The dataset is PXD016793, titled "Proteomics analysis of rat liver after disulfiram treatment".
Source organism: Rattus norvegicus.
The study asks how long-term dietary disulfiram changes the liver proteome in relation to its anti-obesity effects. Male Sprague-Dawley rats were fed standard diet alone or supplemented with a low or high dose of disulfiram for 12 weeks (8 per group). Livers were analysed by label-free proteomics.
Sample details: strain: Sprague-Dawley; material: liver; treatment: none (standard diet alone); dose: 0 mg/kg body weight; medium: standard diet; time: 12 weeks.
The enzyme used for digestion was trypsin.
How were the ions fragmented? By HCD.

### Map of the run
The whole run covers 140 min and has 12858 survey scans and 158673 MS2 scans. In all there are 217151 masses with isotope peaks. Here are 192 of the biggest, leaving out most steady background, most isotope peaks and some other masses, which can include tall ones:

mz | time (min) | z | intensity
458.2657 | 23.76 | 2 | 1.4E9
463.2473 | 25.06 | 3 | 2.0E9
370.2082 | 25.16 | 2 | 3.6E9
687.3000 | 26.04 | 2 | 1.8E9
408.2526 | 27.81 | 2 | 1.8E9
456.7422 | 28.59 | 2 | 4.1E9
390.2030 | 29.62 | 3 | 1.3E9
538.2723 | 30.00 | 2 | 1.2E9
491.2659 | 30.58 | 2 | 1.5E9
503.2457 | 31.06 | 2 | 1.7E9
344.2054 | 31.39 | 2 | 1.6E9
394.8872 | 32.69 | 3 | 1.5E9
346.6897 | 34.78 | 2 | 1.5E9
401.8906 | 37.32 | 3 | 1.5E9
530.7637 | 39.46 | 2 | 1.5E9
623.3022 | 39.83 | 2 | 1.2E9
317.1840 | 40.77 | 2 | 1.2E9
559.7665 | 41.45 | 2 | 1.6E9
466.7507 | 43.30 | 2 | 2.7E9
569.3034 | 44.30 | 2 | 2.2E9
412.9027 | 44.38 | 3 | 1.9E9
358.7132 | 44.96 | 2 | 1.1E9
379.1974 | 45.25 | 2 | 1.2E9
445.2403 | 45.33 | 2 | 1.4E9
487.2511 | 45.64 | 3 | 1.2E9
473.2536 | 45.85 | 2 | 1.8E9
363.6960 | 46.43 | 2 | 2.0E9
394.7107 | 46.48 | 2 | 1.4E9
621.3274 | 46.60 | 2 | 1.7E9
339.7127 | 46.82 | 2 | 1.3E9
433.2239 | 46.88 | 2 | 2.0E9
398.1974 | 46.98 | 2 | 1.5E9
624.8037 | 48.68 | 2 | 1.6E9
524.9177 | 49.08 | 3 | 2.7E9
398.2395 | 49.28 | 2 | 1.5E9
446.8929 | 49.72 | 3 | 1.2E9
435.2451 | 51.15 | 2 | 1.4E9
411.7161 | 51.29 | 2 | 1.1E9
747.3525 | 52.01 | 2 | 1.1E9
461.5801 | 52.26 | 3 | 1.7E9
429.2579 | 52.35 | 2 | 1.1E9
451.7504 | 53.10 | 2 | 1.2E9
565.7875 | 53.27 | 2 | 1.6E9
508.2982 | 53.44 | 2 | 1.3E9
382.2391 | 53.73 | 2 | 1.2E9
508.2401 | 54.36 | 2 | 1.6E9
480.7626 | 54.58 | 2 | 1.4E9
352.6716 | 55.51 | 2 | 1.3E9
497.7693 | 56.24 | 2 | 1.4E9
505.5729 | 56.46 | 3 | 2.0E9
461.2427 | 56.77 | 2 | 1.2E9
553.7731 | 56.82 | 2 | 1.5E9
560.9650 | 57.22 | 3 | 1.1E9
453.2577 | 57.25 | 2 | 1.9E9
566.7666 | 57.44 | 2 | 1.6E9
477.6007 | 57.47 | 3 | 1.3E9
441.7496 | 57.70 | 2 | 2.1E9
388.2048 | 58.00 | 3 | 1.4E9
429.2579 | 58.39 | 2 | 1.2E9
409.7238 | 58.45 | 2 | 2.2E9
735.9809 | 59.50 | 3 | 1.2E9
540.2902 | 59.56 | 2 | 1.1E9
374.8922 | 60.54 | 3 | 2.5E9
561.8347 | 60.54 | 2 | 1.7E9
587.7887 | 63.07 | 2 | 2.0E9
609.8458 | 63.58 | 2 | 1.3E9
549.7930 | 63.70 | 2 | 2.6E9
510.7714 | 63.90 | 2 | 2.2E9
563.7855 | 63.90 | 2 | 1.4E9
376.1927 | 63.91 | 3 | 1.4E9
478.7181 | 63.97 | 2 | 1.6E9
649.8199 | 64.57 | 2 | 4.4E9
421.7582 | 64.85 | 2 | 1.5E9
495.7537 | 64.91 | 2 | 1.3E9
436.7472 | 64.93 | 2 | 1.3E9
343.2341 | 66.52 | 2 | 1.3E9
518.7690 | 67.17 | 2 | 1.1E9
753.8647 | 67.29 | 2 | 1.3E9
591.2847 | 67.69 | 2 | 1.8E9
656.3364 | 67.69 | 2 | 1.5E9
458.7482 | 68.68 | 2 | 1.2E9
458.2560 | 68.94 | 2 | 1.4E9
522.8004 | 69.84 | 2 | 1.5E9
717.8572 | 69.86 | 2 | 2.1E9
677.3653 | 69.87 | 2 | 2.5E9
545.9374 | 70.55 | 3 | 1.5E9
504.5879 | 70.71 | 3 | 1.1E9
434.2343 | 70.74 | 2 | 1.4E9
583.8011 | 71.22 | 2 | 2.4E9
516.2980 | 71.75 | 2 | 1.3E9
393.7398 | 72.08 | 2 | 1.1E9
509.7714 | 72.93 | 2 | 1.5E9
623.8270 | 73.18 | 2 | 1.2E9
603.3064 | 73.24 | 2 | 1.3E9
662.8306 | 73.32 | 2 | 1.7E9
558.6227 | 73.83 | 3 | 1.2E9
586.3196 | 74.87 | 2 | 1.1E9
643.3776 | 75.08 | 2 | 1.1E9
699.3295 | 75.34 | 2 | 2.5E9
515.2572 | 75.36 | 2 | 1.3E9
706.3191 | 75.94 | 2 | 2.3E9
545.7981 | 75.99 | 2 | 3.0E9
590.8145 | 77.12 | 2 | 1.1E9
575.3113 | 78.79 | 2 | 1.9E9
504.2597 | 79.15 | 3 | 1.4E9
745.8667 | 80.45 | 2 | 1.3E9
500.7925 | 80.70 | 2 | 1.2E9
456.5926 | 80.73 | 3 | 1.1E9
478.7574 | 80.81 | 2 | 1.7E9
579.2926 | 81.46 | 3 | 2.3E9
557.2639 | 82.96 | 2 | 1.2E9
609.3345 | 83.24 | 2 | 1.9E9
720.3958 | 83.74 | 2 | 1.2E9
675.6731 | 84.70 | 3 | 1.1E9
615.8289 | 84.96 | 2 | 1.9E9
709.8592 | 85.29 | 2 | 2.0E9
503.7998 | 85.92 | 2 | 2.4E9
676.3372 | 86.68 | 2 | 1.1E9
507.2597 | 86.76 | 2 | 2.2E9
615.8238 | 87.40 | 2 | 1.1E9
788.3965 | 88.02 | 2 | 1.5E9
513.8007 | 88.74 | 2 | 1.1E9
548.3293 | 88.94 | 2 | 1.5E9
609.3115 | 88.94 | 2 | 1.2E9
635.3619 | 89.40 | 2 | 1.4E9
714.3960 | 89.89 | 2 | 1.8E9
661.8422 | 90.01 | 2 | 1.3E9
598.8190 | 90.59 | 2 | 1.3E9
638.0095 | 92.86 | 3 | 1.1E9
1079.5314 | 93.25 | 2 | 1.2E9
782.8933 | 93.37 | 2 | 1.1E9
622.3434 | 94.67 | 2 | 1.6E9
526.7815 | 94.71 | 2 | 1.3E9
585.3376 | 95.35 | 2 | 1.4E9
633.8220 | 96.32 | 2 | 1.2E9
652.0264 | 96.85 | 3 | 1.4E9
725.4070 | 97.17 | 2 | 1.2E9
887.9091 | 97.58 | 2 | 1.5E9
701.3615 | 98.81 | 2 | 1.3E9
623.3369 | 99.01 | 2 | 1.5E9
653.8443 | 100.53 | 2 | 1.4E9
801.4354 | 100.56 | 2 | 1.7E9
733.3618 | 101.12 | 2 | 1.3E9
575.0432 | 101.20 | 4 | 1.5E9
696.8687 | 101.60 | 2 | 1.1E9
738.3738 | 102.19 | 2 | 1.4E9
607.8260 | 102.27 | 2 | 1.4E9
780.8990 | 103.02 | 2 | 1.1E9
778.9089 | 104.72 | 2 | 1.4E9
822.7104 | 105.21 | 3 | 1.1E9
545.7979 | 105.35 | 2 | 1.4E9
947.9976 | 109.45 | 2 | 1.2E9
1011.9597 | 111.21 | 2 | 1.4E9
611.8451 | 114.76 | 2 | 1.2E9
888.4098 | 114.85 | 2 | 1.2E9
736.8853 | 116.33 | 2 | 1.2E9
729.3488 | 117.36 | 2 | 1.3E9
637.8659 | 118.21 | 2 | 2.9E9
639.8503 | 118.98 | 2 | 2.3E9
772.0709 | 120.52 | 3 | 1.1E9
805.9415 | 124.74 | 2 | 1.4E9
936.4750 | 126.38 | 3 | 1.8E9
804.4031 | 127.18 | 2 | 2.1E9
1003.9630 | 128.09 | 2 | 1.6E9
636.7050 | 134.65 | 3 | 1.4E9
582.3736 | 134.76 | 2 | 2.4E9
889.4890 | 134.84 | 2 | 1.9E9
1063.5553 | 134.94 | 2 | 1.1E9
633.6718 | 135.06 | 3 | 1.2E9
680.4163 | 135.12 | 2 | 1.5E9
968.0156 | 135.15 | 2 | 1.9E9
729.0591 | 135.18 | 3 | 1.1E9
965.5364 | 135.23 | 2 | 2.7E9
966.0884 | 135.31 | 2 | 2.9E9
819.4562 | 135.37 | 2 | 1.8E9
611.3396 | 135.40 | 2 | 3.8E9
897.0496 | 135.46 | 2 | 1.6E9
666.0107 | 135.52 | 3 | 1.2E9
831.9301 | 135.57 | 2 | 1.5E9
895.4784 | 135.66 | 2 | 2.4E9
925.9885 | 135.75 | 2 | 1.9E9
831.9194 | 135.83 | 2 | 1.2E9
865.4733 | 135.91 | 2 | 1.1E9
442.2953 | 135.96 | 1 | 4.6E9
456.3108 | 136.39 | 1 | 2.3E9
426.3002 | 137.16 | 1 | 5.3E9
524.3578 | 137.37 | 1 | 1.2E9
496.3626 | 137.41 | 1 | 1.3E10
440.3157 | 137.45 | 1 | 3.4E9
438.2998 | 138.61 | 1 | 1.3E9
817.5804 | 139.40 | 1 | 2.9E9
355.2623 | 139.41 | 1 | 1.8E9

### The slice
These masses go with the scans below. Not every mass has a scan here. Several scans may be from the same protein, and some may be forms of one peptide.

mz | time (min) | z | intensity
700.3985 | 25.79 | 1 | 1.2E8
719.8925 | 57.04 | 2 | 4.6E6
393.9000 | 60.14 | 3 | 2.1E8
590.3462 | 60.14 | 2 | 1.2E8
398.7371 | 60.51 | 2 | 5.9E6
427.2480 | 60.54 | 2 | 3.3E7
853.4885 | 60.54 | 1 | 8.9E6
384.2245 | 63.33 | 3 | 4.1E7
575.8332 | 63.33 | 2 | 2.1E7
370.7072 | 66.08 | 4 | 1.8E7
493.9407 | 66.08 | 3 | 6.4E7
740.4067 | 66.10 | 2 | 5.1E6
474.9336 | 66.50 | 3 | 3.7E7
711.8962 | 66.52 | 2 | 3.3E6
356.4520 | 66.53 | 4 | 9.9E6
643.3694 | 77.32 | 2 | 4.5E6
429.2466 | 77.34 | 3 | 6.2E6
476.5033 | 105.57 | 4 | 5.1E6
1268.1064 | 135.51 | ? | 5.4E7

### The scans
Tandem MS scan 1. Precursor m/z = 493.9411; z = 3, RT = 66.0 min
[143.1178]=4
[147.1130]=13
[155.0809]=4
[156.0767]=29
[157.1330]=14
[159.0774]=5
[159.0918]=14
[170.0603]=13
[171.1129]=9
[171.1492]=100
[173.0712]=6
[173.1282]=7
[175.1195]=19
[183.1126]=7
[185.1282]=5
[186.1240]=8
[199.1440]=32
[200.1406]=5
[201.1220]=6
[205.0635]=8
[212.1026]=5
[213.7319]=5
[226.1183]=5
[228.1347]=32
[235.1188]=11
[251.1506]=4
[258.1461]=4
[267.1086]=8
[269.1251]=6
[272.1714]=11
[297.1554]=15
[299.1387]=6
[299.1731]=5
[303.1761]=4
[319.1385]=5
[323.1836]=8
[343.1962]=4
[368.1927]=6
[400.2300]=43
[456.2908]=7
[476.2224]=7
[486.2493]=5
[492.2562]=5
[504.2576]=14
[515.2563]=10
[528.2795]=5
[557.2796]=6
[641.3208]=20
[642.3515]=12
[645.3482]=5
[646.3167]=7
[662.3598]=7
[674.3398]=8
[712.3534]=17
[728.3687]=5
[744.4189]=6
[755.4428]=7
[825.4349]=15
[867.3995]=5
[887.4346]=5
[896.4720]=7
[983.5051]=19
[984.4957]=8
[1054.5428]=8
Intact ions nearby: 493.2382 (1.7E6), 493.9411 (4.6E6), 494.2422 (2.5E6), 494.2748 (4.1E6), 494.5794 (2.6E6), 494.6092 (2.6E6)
Proposed peptide: VVAGVASALAHK(+57.02)YH (0.85)
What each peak is: 171.1492 = a2 | 228.1347 = int VAG | 199.1440 = b2 | 156.0767 = y1 | 641.3208 = y4 | 983.5051 = y8 | 712.3534 = y5 | 825.4349 = y6 | 504.2576 = y3 | 1054.5428 = y9 | 896.4720 = y7 | 557.2796 = int AHK(+57.02)Y | 299.1731 = int AGVA | 486.2493 = y3-H2O | 319.1385 = y2 | 492.2562 = y8(2+) | 343.1962 = int ASAL | 258.1461 = int VAS

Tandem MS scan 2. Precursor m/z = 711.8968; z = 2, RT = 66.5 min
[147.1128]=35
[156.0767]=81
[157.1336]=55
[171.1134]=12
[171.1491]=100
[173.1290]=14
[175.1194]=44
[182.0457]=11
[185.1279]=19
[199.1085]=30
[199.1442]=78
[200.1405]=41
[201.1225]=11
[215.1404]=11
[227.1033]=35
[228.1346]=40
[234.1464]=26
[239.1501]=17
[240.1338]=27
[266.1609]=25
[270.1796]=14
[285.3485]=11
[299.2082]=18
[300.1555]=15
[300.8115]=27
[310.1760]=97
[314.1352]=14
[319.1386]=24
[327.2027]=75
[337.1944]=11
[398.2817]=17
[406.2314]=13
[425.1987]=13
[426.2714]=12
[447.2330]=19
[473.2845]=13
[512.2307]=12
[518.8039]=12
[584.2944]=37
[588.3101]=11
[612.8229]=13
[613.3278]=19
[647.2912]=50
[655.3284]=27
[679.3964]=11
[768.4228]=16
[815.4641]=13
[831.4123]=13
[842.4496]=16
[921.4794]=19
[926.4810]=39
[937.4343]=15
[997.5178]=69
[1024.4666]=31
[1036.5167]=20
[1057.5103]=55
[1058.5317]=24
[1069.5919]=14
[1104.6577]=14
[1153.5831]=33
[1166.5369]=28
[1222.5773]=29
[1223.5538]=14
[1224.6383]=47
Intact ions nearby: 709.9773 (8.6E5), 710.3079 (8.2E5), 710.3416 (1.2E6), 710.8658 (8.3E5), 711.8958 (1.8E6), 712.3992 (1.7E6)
Relative to scan 1, this peptide measures about 57.02 Da lighter. The peaks in common include that scan's b2, y1 and y2. Moved by the same mass: scan 1's y3 to 447.2330, y4 to 584.2944, y5 to 655.3284, y6 to 768.4228, y8 to 926.4810.
Proposed peptide: VVAGVASALAHKYH (0.99)
What each peak is: 171.1491 = a2 | 156.0767 = y1 | 199.1442 = b2 | 327.2027 = b4 | 997.5178 = y9 | 1224.6383 = y12 | 228.1346 = int VAG | 926.4810 = y8 | 584.2944 = y4 | 655.3284 = y5 | 319.1386 = y2 | 613.3278 = y12(2+) 13C | 447.2330 = y3 | 299.2082 = a4 | 768.4228 = y6 | 1104.6577 = b12 | 270.1796 = b3 | 612.8229 = y12(2+) | 426.2714 = b5 | 337.1944 = int AHK

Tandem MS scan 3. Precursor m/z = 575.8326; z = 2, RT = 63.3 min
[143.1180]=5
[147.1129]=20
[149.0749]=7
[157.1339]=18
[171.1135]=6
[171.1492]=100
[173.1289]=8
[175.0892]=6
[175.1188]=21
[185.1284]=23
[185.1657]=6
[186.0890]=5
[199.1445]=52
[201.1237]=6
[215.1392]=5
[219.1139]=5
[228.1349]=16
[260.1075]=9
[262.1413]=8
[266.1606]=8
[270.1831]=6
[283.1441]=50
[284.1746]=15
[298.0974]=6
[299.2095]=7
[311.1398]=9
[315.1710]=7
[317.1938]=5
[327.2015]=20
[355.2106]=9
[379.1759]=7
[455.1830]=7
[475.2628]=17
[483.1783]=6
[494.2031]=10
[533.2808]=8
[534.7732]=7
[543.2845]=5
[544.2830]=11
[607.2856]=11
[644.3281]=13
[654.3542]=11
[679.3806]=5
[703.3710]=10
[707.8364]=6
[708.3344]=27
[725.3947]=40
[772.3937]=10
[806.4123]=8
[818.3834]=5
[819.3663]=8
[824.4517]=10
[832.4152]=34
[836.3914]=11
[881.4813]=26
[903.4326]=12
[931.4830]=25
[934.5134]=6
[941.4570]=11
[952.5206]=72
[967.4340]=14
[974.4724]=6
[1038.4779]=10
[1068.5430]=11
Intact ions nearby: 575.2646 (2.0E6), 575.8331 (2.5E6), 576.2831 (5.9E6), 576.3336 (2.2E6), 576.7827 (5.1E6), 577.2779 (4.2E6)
Compared with scan 2, this peptide measures about 272.13 Da lighter. Shared peaks include that scan's b2, b3 and b4. Shifted by that mass: that scan's y8 to 654.3542 (y6 here), y9 to 725.3947 (y7 here), y12 to 952.5206 (y10 here).
Proposed peptide: VVAGVAS(+27.99)ALAHK (0.85)
What each peak is: 171.1492 = a2 | 952.5206 = y10 | 199.1445 = b2 | 725.3947 = y7 | 881.4813 = y9 | 185.1284 = int AL | 147.1129 = y1 | 327.2015 = b4 | 157.1339 = int AL-CO | 228.1349 = int VAG | 284.1746 = y2 | 654.3542 = y6 | 824.4517 = y8 | 355.2106 = y3 | 266.1606 = y2-H2O | 299.2095 = a4 | 270.1831 = b3 | 171.1135 = int VA | 934.5134 = y10-H2O | 143.1180 = int VA-CO

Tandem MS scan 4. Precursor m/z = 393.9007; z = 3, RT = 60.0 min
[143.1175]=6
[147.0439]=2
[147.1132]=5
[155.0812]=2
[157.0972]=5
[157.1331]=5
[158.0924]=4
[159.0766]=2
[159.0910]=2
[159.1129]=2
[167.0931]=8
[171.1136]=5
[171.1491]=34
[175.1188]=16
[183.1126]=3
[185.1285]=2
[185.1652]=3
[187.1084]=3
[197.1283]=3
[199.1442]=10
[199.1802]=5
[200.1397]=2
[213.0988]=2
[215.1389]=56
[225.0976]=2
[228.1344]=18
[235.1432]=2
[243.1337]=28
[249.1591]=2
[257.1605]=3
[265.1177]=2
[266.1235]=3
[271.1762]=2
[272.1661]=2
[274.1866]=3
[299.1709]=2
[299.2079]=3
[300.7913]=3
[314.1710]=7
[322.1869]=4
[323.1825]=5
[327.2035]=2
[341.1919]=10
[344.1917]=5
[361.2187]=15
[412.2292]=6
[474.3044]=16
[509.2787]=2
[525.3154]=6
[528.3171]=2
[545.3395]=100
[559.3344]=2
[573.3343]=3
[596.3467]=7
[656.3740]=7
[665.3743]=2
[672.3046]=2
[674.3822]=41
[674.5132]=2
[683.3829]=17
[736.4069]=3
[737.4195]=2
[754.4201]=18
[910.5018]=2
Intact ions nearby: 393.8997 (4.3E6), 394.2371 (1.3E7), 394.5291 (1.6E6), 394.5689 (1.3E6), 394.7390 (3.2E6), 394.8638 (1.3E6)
Relative to scan 3, the neutral mass is about 29.03 Da heavier. Recurring here: scan 3's b2, b4 and y1. Moved by the same mass: scan 3's y6 to 683.3829, y7 to 754.4201, y9 to 910.5018.
Proposed peptide: VVAGVASALAH(+57.02)K (0.85)
What each peak is: 171.1491 = a2 | 754.4201 = y7 | 228.1344 = int VAG | 683.3829 = y6 | 341.1919 = y2 | 199.1442 = b2 | 596.3467 = y5 | 412.2292 = y3 | 525.3154 = y4 | 147.1132 = y1 | 323.1825 = y2-H2O | 736.4069 = y7-H2O | 299.2079 = a4 | 327.2035 = b4 | 299.1709 = int AGVA | 665.3743 = y6-H2O | 910.5018 = y9

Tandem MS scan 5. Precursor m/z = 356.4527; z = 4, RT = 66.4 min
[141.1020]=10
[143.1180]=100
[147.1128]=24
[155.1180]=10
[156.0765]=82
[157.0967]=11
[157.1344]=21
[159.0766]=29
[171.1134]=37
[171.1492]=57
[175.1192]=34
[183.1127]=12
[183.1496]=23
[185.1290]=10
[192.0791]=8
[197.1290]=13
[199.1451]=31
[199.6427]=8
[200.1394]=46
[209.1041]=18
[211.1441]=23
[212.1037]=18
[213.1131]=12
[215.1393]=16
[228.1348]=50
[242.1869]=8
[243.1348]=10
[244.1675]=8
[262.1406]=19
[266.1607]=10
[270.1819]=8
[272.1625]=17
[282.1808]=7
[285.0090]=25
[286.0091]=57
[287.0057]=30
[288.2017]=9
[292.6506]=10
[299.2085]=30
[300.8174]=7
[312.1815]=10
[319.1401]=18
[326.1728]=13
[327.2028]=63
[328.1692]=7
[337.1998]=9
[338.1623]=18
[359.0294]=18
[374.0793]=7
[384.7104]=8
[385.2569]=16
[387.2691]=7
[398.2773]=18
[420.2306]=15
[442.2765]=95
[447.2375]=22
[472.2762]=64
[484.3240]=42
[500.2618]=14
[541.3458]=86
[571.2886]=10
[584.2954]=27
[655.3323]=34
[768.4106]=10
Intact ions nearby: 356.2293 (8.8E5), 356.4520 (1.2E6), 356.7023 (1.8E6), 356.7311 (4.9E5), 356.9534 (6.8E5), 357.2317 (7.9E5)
Same neutral mass as scan 2, at another charge and at about the same time. The peaks in common include scan 2's b3, b4, y1, y2, y3, y4, y5 and y6.
Proposed peptide: VVAGVASALAHKYH (0.99)
What each peak is: 156.0765 = y1 | 327.2028 = b4 | 171.1492 = a2 | 228.1348 = int VAG | 655.3323 = y5 | 199.1451 = b2 | 299.2085 = a4 | 584.2954 = y4 | 447.2375 = y3 | 319.1401 = y2 | 272.1625 = int SAL | 420.2306 = y7(2+) | 500.2618 = int AHKY | 292.6506 = y4(2+) | 768.4106 = y6 | 337.1998 = int AHK | 242.1869 = a3 | 384.7104 = y6(2+) | 270.1819 = b3 | 328.1692 = y5(2+)

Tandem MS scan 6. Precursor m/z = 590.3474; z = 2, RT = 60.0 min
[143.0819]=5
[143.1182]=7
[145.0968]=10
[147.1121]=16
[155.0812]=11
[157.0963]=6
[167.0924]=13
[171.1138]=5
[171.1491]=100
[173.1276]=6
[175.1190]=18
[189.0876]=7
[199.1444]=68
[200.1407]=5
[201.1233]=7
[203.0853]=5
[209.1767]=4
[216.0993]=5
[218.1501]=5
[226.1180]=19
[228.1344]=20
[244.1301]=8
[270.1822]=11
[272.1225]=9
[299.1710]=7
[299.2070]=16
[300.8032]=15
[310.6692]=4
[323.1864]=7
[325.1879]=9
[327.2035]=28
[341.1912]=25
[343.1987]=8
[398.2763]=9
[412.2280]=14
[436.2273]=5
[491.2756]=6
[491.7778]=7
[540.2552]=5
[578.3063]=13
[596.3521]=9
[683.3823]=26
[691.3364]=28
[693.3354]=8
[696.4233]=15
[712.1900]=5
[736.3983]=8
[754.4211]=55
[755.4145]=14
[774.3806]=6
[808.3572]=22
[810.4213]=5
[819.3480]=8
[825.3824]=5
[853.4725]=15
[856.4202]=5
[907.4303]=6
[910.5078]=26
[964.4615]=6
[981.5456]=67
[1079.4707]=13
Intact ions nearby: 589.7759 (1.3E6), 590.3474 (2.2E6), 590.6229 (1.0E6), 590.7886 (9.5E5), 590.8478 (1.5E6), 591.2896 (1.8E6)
The same neutral mass as scan 4, in a different charge state and at about the same time. Shared peaks include scan 4's b4, y1, y2, y3, y5, y6, y7 and y9.
Proposed peptide: VVAGVASALAH(+57.02)K (0.90)
What each peak is: 171.1491 = a2 | 199.1444 = b2 | 981.5456 = y10 | 754.4211 = y7 | 327.2035 = b4 | 910.5078 = y9 | 683.3823 = y6 | 341.1912 = y2 | 228.1344 = int VAG | 299.2070 = a4 | 147.1121 = y1 | 853.4725 = y8 | 412.2280 = y3 | 270.1822 = b3 | 596.3521 = y5 | 343.1987 = int ASAL | 736.3983 = y7-H2O | 491.7778 = y10(2+) 13C | 299.1710 = int AGVA | 143.1182 = int VA-CO | 491.2756 = y10(2+) | 157.0963 = int GV | 171.1138 = int VA

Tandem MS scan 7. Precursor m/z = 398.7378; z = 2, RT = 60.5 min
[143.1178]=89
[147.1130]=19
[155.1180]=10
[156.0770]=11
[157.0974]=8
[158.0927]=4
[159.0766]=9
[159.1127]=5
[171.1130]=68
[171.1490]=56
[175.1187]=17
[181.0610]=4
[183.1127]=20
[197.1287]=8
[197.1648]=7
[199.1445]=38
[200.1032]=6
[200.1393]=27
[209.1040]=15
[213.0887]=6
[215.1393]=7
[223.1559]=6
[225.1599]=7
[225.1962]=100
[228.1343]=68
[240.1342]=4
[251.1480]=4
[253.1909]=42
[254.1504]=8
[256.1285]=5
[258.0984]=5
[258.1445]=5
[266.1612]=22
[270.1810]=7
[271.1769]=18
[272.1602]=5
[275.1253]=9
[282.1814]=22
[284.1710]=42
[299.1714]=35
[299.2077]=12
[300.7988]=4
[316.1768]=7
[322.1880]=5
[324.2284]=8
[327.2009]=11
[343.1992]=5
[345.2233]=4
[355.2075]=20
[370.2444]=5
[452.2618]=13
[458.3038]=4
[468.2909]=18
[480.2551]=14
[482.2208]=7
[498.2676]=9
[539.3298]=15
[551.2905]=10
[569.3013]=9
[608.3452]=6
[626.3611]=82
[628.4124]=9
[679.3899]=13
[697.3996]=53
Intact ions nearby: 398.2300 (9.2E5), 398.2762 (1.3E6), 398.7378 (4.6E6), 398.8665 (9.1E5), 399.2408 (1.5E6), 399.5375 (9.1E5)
Relative to scan 3, the neutral mass is about 354.19 Da lighter. The peaks in common include scan 3's y1, y2 and y3.
Proposed peptide: VASALAHK (0.99)
What each peak is: 143.1178 = a2 | 626.3611 = y6 | 171.1130 = b2 | 697.3996 = y7 | 284.1710 = y2 | 266.1612 = y2-H2O | 355.2075 = y3 | 147.1130 = y1 | 468.2909 = y4 | 539.3298 = y5 | 679.3899 = y7-H2O | 254.1504 = int SAL-H2O | 608.3452 = y6-H2O | 258.1445 = b3 | 322.1880 = int LAH | 272.1602 = int SAL | 343.1992 = int ASAL | 240.1342 = b3-H2O

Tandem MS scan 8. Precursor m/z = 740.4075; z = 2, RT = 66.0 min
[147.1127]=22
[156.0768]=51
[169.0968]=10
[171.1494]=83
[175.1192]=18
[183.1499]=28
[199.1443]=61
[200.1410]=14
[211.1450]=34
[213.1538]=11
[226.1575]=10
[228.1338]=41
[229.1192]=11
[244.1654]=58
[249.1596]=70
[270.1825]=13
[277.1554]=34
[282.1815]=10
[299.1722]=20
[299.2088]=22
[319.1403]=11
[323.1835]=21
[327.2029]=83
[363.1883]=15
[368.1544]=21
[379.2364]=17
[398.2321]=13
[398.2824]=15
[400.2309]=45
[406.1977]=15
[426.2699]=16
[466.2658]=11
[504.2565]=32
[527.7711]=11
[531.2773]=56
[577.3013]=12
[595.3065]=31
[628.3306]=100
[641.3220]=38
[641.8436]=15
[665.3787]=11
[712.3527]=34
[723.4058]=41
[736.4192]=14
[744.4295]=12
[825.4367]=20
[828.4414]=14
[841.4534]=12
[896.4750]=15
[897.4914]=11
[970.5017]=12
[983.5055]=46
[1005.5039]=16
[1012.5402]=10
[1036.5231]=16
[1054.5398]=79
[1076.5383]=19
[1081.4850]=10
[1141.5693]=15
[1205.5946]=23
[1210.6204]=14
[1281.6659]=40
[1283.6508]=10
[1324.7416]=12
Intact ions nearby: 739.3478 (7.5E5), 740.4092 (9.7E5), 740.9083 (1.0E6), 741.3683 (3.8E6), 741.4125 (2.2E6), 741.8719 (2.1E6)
The same neutral mass as scan 1, at another charge and at about the same time. The peaks in common include scan 1's y2, y3, y4, y5, y6, y7, y8 and y9.
Proposed peptide: VVAGVASALAHK(+57.02)YH (0.70)
What each peak is: 171.1494 = a2 | 327.2029 = b4 | 1054.5398 = y9 | 199.1443 = b2 | 156.0768 = y1 | 983.5055 = y8 | 228.1338 = int VAG | 1281.6659 = y12 | 641.3220 = y4 | 712.3527 = y5 | 504.2565 = y3 | 299.2088 = a4 | 323.1835 = int HK(+57.02) | 299.1722 = int AGVA | 825.4367 = y6 | 426.2699 = b5 | 1036.5231 = y9-H2O | 896.4750 = y7 | 1210.6204 = y11 | 270.1825 = b3 | 1324.7416 = b13 | 577.3013 = y10(2+) | 319.1403 = y2 | 527.7711 = y9(2+)

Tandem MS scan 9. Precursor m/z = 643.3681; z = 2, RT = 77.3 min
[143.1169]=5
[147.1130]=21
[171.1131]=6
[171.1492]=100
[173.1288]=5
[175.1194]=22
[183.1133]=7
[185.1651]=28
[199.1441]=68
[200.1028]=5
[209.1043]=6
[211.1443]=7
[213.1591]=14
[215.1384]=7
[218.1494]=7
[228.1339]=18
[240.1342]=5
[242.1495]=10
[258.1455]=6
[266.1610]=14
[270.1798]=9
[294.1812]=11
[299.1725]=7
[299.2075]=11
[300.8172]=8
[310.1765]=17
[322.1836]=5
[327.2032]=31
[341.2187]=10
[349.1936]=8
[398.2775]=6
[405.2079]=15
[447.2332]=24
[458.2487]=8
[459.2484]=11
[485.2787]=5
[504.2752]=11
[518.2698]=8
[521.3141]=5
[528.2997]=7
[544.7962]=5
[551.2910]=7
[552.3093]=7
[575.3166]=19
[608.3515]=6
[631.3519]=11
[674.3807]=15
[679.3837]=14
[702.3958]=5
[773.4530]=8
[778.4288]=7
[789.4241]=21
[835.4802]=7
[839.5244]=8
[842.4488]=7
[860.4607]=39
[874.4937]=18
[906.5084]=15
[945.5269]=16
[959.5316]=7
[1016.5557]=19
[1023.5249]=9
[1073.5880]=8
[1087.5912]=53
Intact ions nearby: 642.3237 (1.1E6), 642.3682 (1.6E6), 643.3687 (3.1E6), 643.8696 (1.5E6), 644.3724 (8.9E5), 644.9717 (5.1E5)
Against scan 4, this peptide measures about 106.04 Da heavier. Shared peaks include scan 4's b2 and b4. Moved by the same mass: scan 4's y2 to 447.2332 (y3 here), y3 to 518.2698 (y4 here), y4 to 631.3519 (y5 here), y5 to 702.3958 (y6 here), y6 to 789.4241 (y7 here).
Proposed peptide: VVAGVASALAHKY (0.99)
What each peak is: 171.1492 = a2 | 199.1441 = b2 | 1087.5912 = y11 | 860.4607 = y8 | 327.2032 = b4 | 447.2332 = y3 | 789.4241 = y7 | 1016.5557 = y10 | 228.1339 = int VAG | 310.1765 = y2 | 266.1610 = int HK | 299.2075 = a4 | 631.3519 = y5 | 270.1798 = b3 | 518.2698 = y4 | 299.1725 = int AGVA | 959.5316 = y9 | 842.4488 = y8-H2O | 209.1043 = int AH | 171.1131 = int VA | 258.1455 = int VAS | 143.1169 = int VA-CO | 240.1342 = int VAS-H2O | 702.3958 = y6

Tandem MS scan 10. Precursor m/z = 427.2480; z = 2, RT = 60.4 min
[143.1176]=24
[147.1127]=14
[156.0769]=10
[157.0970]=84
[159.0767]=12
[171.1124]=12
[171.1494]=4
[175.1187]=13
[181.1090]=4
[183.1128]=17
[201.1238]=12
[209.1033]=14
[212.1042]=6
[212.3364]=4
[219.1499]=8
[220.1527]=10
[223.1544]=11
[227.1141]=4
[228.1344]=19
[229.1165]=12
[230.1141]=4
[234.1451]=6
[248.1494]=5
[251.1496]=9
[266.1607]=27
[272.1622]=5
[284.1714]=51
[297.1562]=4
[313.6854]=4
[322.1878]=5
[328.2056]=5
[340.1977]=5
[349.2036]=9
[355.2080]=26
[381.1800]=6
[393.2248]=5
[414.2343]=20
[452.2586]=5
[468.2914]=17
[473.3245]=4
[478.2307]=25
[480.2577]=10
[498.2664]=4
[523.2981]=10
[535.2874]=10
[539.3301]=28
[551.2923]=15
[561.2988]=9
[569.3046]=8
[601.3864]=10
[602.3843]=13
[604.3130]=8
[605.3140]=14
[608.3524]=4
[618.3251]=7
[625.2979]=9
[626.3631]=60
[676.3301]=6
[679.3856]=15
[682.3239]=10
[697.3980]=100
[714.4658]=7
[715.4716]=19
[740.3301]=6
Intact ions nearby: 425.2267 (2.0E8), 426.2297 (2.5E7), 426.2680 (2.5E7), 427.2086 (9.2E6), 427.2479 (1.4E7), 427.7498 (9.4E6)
Relative to scan 7, this peptide measures about 57.02 Da heavier. The two peak together, so the shorter may have broken off the longer in the ion source. Recurring here: scan 7's y1, y2, y3, y4, y5, y6 and y7. Shifted by that mass: that scan's b2 to 228.1344 (b3 here).
Proposed peptide: GVASALAHK (0.99)
What each peak is: 697.3980 = y7 | 157.0970 = b2 | 626.3631 = y6 | 284.1714 = y2 | 539.3301 = y5 | 266.1607 = y2-H2O | 355.2080 = y3 | 143.1176 = int VA-CO | 228.1344 = b3 | 468.2914 = y4 | 679.3856 = y7-H2O | 147.1127 = y1 | 209.1033 = int AH | 171.1124 = int VA | 159.0767 = int AS | 349.2036 = y7(2+) | 212.1042 = int ASA-H2O | 322.1878 = int LAH | 340.1977 = y7-H2O(2+) | 393.2248 = int ALAH | 272.1622 = int SAL | 297.1562 = b4-H2O | 313.6854 = y6(2+) | 608.3524 = y6-H2O | 181.1090 = int AH-CO | 230.1141 = int ASA

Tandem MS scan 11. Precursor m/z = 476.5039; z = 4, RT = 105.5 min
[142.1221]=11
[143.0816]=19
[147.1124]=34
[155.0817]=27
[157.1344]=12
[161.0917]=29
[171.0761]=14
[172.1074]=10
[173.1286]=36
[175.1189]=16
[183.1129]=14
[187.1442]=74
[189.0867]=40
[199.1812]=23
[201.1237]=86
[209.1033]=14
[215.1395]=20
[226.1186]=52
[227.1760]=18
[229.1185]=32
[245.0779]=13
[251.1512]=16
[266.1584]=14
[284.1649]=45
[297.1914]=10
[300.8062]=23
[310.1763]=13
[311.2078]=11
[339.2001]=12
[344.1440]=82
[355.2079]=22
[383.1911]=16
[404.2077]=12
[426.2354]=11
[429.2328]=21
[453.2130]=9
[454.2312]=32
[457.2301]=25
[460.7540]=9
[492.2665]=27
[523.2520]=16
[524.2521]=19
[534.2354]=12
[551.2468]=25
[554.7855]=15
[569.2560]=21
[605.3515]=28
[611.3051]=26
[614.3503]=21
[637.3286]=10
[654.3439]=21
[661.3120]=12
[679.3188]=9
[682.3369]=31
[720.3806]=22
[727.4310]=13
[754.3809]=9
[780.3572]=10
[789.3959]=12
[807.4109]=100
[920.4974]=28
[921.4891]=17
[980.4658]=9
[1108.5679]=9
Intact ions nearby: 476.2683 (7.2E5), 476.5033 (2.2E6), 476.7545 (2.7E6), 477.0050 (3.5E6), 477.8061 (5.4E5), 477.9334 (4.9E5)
Proposed peptide: no confident match

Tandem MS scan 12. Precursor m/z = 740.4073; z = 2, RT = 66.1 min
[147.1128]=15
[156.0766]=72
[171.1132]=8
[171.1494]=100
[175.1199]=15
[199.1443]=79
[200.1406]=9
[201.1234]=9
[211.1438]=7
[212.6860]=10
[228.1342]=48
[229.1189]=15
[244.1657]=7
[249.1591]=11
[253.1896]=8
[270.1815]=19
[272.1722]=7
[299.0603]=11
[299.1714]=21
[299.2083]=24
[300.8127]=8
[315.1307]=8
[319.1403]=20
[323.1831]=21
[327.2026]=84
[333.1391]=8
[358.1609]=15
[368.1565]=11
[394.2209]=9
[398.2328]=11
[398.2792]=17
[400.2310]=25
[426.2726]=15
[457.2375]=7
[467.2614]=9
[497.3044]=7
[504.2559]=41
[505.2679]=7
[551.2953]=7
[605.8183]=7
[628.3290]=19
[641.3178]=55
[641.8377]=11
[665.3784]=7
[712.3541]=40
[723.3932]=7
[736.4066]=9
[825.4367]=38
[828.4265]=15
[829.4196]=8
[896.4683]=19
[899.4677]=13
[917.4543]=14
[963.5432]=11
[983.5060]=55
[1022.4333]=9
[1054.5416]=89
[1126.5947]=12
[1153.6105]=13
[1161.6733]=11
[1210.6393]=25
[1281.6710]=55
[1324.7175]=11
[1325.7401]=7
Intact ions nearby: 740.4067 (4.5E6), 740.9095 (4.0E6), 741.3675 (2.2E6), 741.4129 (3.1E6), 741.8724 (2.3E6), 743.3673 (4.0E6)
The same neutral mass as scan 1, in a different charge state and at about the same time. Shared peaks include scan 1's y2, y3, y4, y5, y6, y7, y8 and y9.
Proposed peptide: VVAGVASALAHK(+57.02)YH (0.85) or VVAGVASALAH(+57.02)KYH (0.05)
Same sequence; the site is what is uncertain.
What each peak is for the leading candidate: 171.1494 = a2 | 1054.5416 = y9 | 327.2026 = b4 | 199.1443 = b2 | 156.0766 = y1 | 641.3178 = y4 | 1281.6710 = y12 | 983.5060 = y8 | 228.1342 = int VAG | 504.2559 = y3 | 712.3541 = y5 | 825.4367 = y6 | 1210.6393 = y11 | 299.2083 = a4 | 299.1714 = int AGVA | 323.1831 = int HK(+57.02) | 319.1403 = y2 | 270.1815 = b3 | 896.4683 = y7 | 398.2792 = a5 | 426.2726 = b5 | 1153.6105 = y10 | 1161.6733 = b12 | 394.2209 = int AHK(+57.02) | 171.1132 = int VA | 497.3044 = b6 | 605.8183 = y11(2+)

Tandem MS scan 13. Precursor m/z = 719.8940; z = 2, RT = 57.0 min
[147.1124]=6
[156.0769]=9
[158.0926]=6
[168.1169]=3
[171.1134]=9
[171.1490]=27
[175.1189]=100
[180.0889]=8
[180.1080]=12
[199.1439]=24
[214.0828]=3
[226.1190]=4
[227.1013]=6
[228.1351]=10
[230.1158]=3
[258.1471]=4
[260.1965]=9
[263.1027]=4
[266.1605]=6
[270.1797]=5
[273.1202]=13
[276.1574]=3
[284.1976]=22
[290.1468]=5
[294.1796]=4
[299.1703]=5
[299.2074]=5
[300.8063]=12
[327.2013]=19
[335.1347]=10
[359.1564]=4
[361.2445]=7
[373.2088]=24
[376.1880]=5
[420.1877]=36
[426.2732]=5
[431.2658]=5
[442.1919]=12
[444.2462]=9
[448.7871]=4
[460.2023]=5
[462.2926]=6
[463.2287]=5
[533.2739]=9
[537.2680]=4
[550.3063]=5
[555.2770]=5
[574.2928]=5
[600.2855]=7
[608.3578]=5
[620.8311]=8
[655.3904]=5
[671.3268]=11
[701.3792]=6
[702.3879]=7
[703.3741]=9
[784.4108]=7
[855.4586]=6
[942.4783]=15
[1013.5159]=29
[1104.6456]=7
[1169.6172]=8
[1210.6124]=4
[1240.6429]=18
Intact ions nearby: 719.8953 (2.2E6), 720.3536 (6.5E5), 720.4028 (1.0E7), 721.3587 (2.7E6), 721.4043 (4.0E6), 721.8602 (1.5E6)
Proposed peptide: VVAGVASALAHKYH(+15.99) (0.35)
What each peak is: 1013.5159 = y9 | 171.1490 = a2 | 199.1439 = b2 | 327.2013 = b4 | 1240.6429 = y12 | 942.4783 = y8 | 671.3268 = y5 | 228.1351 = int VAG | 335.1347 = y2 | 620.8311 = y12(2+) | 1169.6172 = y11 | 600.2855 = y4 | 1104.6456 = b12 | 784.4108 = y6 | 855.4586 = y7 | 299.2074 = a4 | 463.2287 = y3 | 655.3904 = b8 | 270.1797 = b3 | 426.2732 = b5 | 299.1703 = int AGVA | 258.1471 = int VAS | 230.1158 = int ASA

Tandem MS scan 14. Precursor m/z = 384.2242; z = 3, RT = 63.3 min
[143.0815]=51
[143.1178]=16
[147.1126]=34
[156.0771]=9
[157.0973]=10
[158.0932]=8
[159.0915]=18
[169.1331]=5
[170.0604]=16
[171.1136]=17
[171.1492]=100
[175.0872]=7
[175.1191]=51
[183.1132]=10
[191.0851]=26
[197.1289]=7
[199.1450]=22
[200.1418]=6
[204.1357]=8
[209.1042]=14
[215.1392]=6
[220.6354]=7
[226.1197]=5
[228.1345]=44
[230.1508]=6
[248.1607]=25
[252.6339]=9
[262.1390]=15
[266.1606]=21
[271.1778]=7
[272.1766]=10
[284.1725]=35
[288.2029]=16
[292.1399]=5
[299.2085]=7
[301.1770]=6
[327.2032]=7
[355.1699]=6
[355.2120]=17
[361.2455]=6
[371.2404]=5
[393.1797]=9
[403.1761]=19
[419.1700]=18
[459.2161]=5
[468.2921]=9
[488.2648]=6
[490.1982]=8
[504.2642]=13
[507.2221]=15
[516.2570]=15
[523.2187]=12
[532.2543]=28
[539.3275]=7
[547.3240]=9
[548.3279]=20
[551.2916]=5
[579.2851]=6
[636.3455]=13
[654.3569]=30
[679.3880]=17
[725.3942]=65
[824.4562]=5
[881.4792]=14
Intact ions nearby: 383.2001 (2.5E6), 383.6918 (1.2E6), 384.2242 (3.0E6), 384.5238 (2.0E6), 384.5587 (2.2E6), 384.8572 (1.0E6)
Same neutral mass as scan 3, at another charge and at about the same time. Recurring here: scan 3's b4, y1, y2, y3, y6, y7, y8 and y9.
Proposed peptide: VVAGVAS(+27.99)ALAHK (0.90)
What each peak is: 171.1492 = a2 | 725.3942 = y7 | 228.1345 = int VAG | 284.1725 = y2 | 147.1126 = y1 | 654.3569 = y6 | 199.1450 = b2 | 266.1606 = y2-H2O | 355.2120 = y3 | 881.4792 = y9 | 636.3455 = y6-H2O | 468.2921 = y4 | 299.2085 = a4 | 539.3275 = y5 | 327.2032 = b4 | 824.4562 = y8

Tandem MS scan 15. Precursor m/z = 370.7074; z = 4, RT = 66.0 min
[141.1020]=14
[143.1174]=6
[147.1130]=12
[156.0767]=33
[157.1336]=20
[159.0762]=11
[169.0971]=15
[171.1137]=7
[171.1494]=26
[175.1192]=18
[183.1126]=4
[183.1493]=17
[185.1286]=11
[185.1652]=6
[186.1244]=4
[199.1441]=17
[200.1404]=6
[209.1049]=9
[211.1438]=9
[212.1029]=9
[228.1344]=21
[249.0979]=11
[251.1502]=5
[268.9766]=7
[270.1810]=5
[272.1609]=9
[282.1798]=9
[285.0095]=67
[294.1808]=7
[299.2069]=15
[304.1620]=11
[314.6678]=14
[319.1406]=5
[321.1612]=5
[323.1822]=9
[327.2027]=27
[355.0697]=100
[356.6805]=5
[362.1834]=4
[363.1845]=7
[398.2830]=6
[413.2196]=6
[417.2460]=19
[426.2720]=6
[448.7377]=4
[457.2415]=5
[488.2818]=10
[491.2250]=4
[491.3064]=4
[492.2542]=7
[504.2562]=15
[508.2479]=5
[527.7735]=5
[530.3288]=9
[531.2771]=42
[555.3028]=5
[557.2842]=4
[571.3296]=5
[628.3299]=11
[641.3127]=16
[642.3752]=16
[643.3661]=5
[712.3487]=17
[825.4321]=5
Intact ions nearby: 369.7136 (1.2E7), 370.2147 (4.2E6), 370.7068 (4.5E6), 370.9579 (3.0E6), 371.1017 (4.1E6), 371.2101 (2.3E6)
Same neutral mass as scan 12, at another charge and at about the same time. Shared peaks include that scan's b4, b5, y1, y2, y3, y4, y5 and y6.
Proposed peptide: VVAGVASALAHK(+57.02)YH (0.85)
What each peak is: 156.0767 = y1 | 327.2027 = b4 | 171.1494 = a2 | 228.1344 = int VAG | 712.3487 = y5 | 199.1441 = b2 | 641.3127 = y4 | 299.2069 = a4 | 504.2562 = y3 | 272.1609 = int SAL | 492.2542 = y8(2+) | 413.2196 = y6(2+) | 426.2720 = b5 | 356.6805 = y5(2+) | 825.4321 = y6 | 319.1406 = y2 | 527.7735 = y9(2+) | 270.1810 = b3 | 321.1612 = y4(2+) | 448.7377 = y7(2+) | 557.2842 = int AHK(+57.02)Y

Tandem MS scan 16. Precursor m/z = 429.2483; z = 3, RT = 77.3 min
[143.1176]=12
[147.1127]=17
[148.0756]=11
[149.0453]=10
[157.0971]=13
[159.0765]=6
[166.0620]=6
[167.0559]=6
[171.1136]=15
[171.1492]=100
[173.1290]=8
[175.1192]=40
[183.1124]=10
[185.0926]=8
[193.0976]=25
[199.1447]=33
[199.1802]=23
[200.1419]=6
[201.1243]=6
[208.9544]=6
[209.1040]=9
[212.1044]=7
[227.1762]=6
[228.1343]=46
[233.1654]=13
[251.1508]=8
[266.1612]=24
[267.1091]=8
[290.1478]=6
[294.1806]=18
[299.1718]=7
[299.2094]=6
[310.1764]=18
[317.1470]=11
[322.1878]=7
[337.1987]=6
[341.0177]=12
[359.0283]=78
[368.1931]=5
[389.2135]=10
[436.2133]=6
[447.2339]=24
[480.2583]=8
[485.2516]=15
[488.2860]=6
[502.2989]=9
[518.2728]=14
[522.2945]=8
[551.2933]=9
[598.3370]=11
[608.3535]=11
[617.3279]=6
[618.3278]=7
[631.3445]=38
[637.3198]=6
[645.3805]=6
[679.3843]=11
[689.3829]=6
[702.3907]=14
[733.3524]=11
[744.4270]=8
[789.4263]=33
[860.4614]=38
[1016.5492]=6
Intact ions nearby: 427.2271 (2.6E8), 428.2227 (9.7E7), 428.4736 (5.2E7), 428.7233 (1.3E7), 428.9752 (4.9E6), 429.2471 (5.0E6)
The same neutral mass as scan 9, in a different charge state and at about the same time. Shared peaks include that scan's b2, y2, y3, y4, y6, y7, y8 and y10.
Proposed peptide: VVAGVASALAHKY (0.99)
What each peak is: 171.1492 = a2 | 228.1343 = int VAG | 860.4614 = y8 | 789.4263 = y7 | 199.1447 = b2 | 447.2339 = y3 | 310.1764 = y2 | 518.2728 = y4 | 702.3907 = y6 | 299.1718 = int AGVA | 322.1878 = int LAH | 337.1987 = int AHK | 1016.5492 = y10

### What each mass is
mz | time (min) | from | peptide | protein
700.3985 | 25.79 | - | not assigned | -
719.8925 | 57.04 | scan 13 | VVAGVASALAHKYH(+15.99) (only a guess) | Hbb (or a close relative), if the peptide is right
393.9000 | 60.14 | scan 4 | VVAGVASALAH(+57.02)K | Hbb (or a close relative)
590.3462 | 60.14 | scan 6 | VVAGVASALAH(+57.02)K | Hbb (or a close relative)
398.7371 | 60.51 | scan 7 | VASALAHK | Hbb (or a close relative)
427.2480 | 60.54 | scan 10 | GVASALAHK | Hbb (or a close relative)
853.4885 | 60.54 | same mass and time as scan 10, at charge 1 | GVASALAHK | Hbb (or a close relative)
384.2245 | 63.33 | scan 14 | VVAGVAS(+27.99)ALAHK | Hbb (or a close relative)
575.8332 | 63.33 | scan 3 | VVAGVAS(+27.99)ALAHK | Hbb (or a close relative)
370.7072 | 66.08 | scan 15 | VVAGVASALAHK(+57.02)YH | Hbb (or a close relative)
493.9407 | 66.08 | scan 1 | VVAGVASALAHK(+57.02)YH | Hbb (or a close relative)
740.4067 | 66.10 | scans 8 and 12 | VVAGVASALAHK(+57.02)YH (site uncertain) | Hbb (or a close relative)
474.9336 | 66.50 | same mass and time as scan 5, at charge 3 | VVAGVASALAHKYH | Hbb (or a close relative)
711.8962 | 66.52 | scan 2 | VVAGVASALAHKYH | Hbb (or a close relative)
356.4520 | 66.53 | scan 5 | VVAGVASALAHKYH | Hbb (or a close relative)
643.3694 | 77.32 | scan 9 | VVAGVASALAHKY | Hbb (or a close relative)
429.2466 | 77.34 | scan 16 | VVAGVASALAHKY | Hbb (or a close relative)
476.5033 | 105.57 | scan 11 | not assigned | -
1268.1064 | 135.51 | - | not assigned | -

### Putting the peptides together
- Scans 1, 2, 3, 4, 5, 6, 7, 9, 10, 12, 14, 15 and 16: 5 peptides of Hemoglobin subunit beta-1 (Hbb, P02091). These scans cover residues 134-147 of its 147 residues. Each could also come from a close relative. Scans 8 and 13 may belong here too.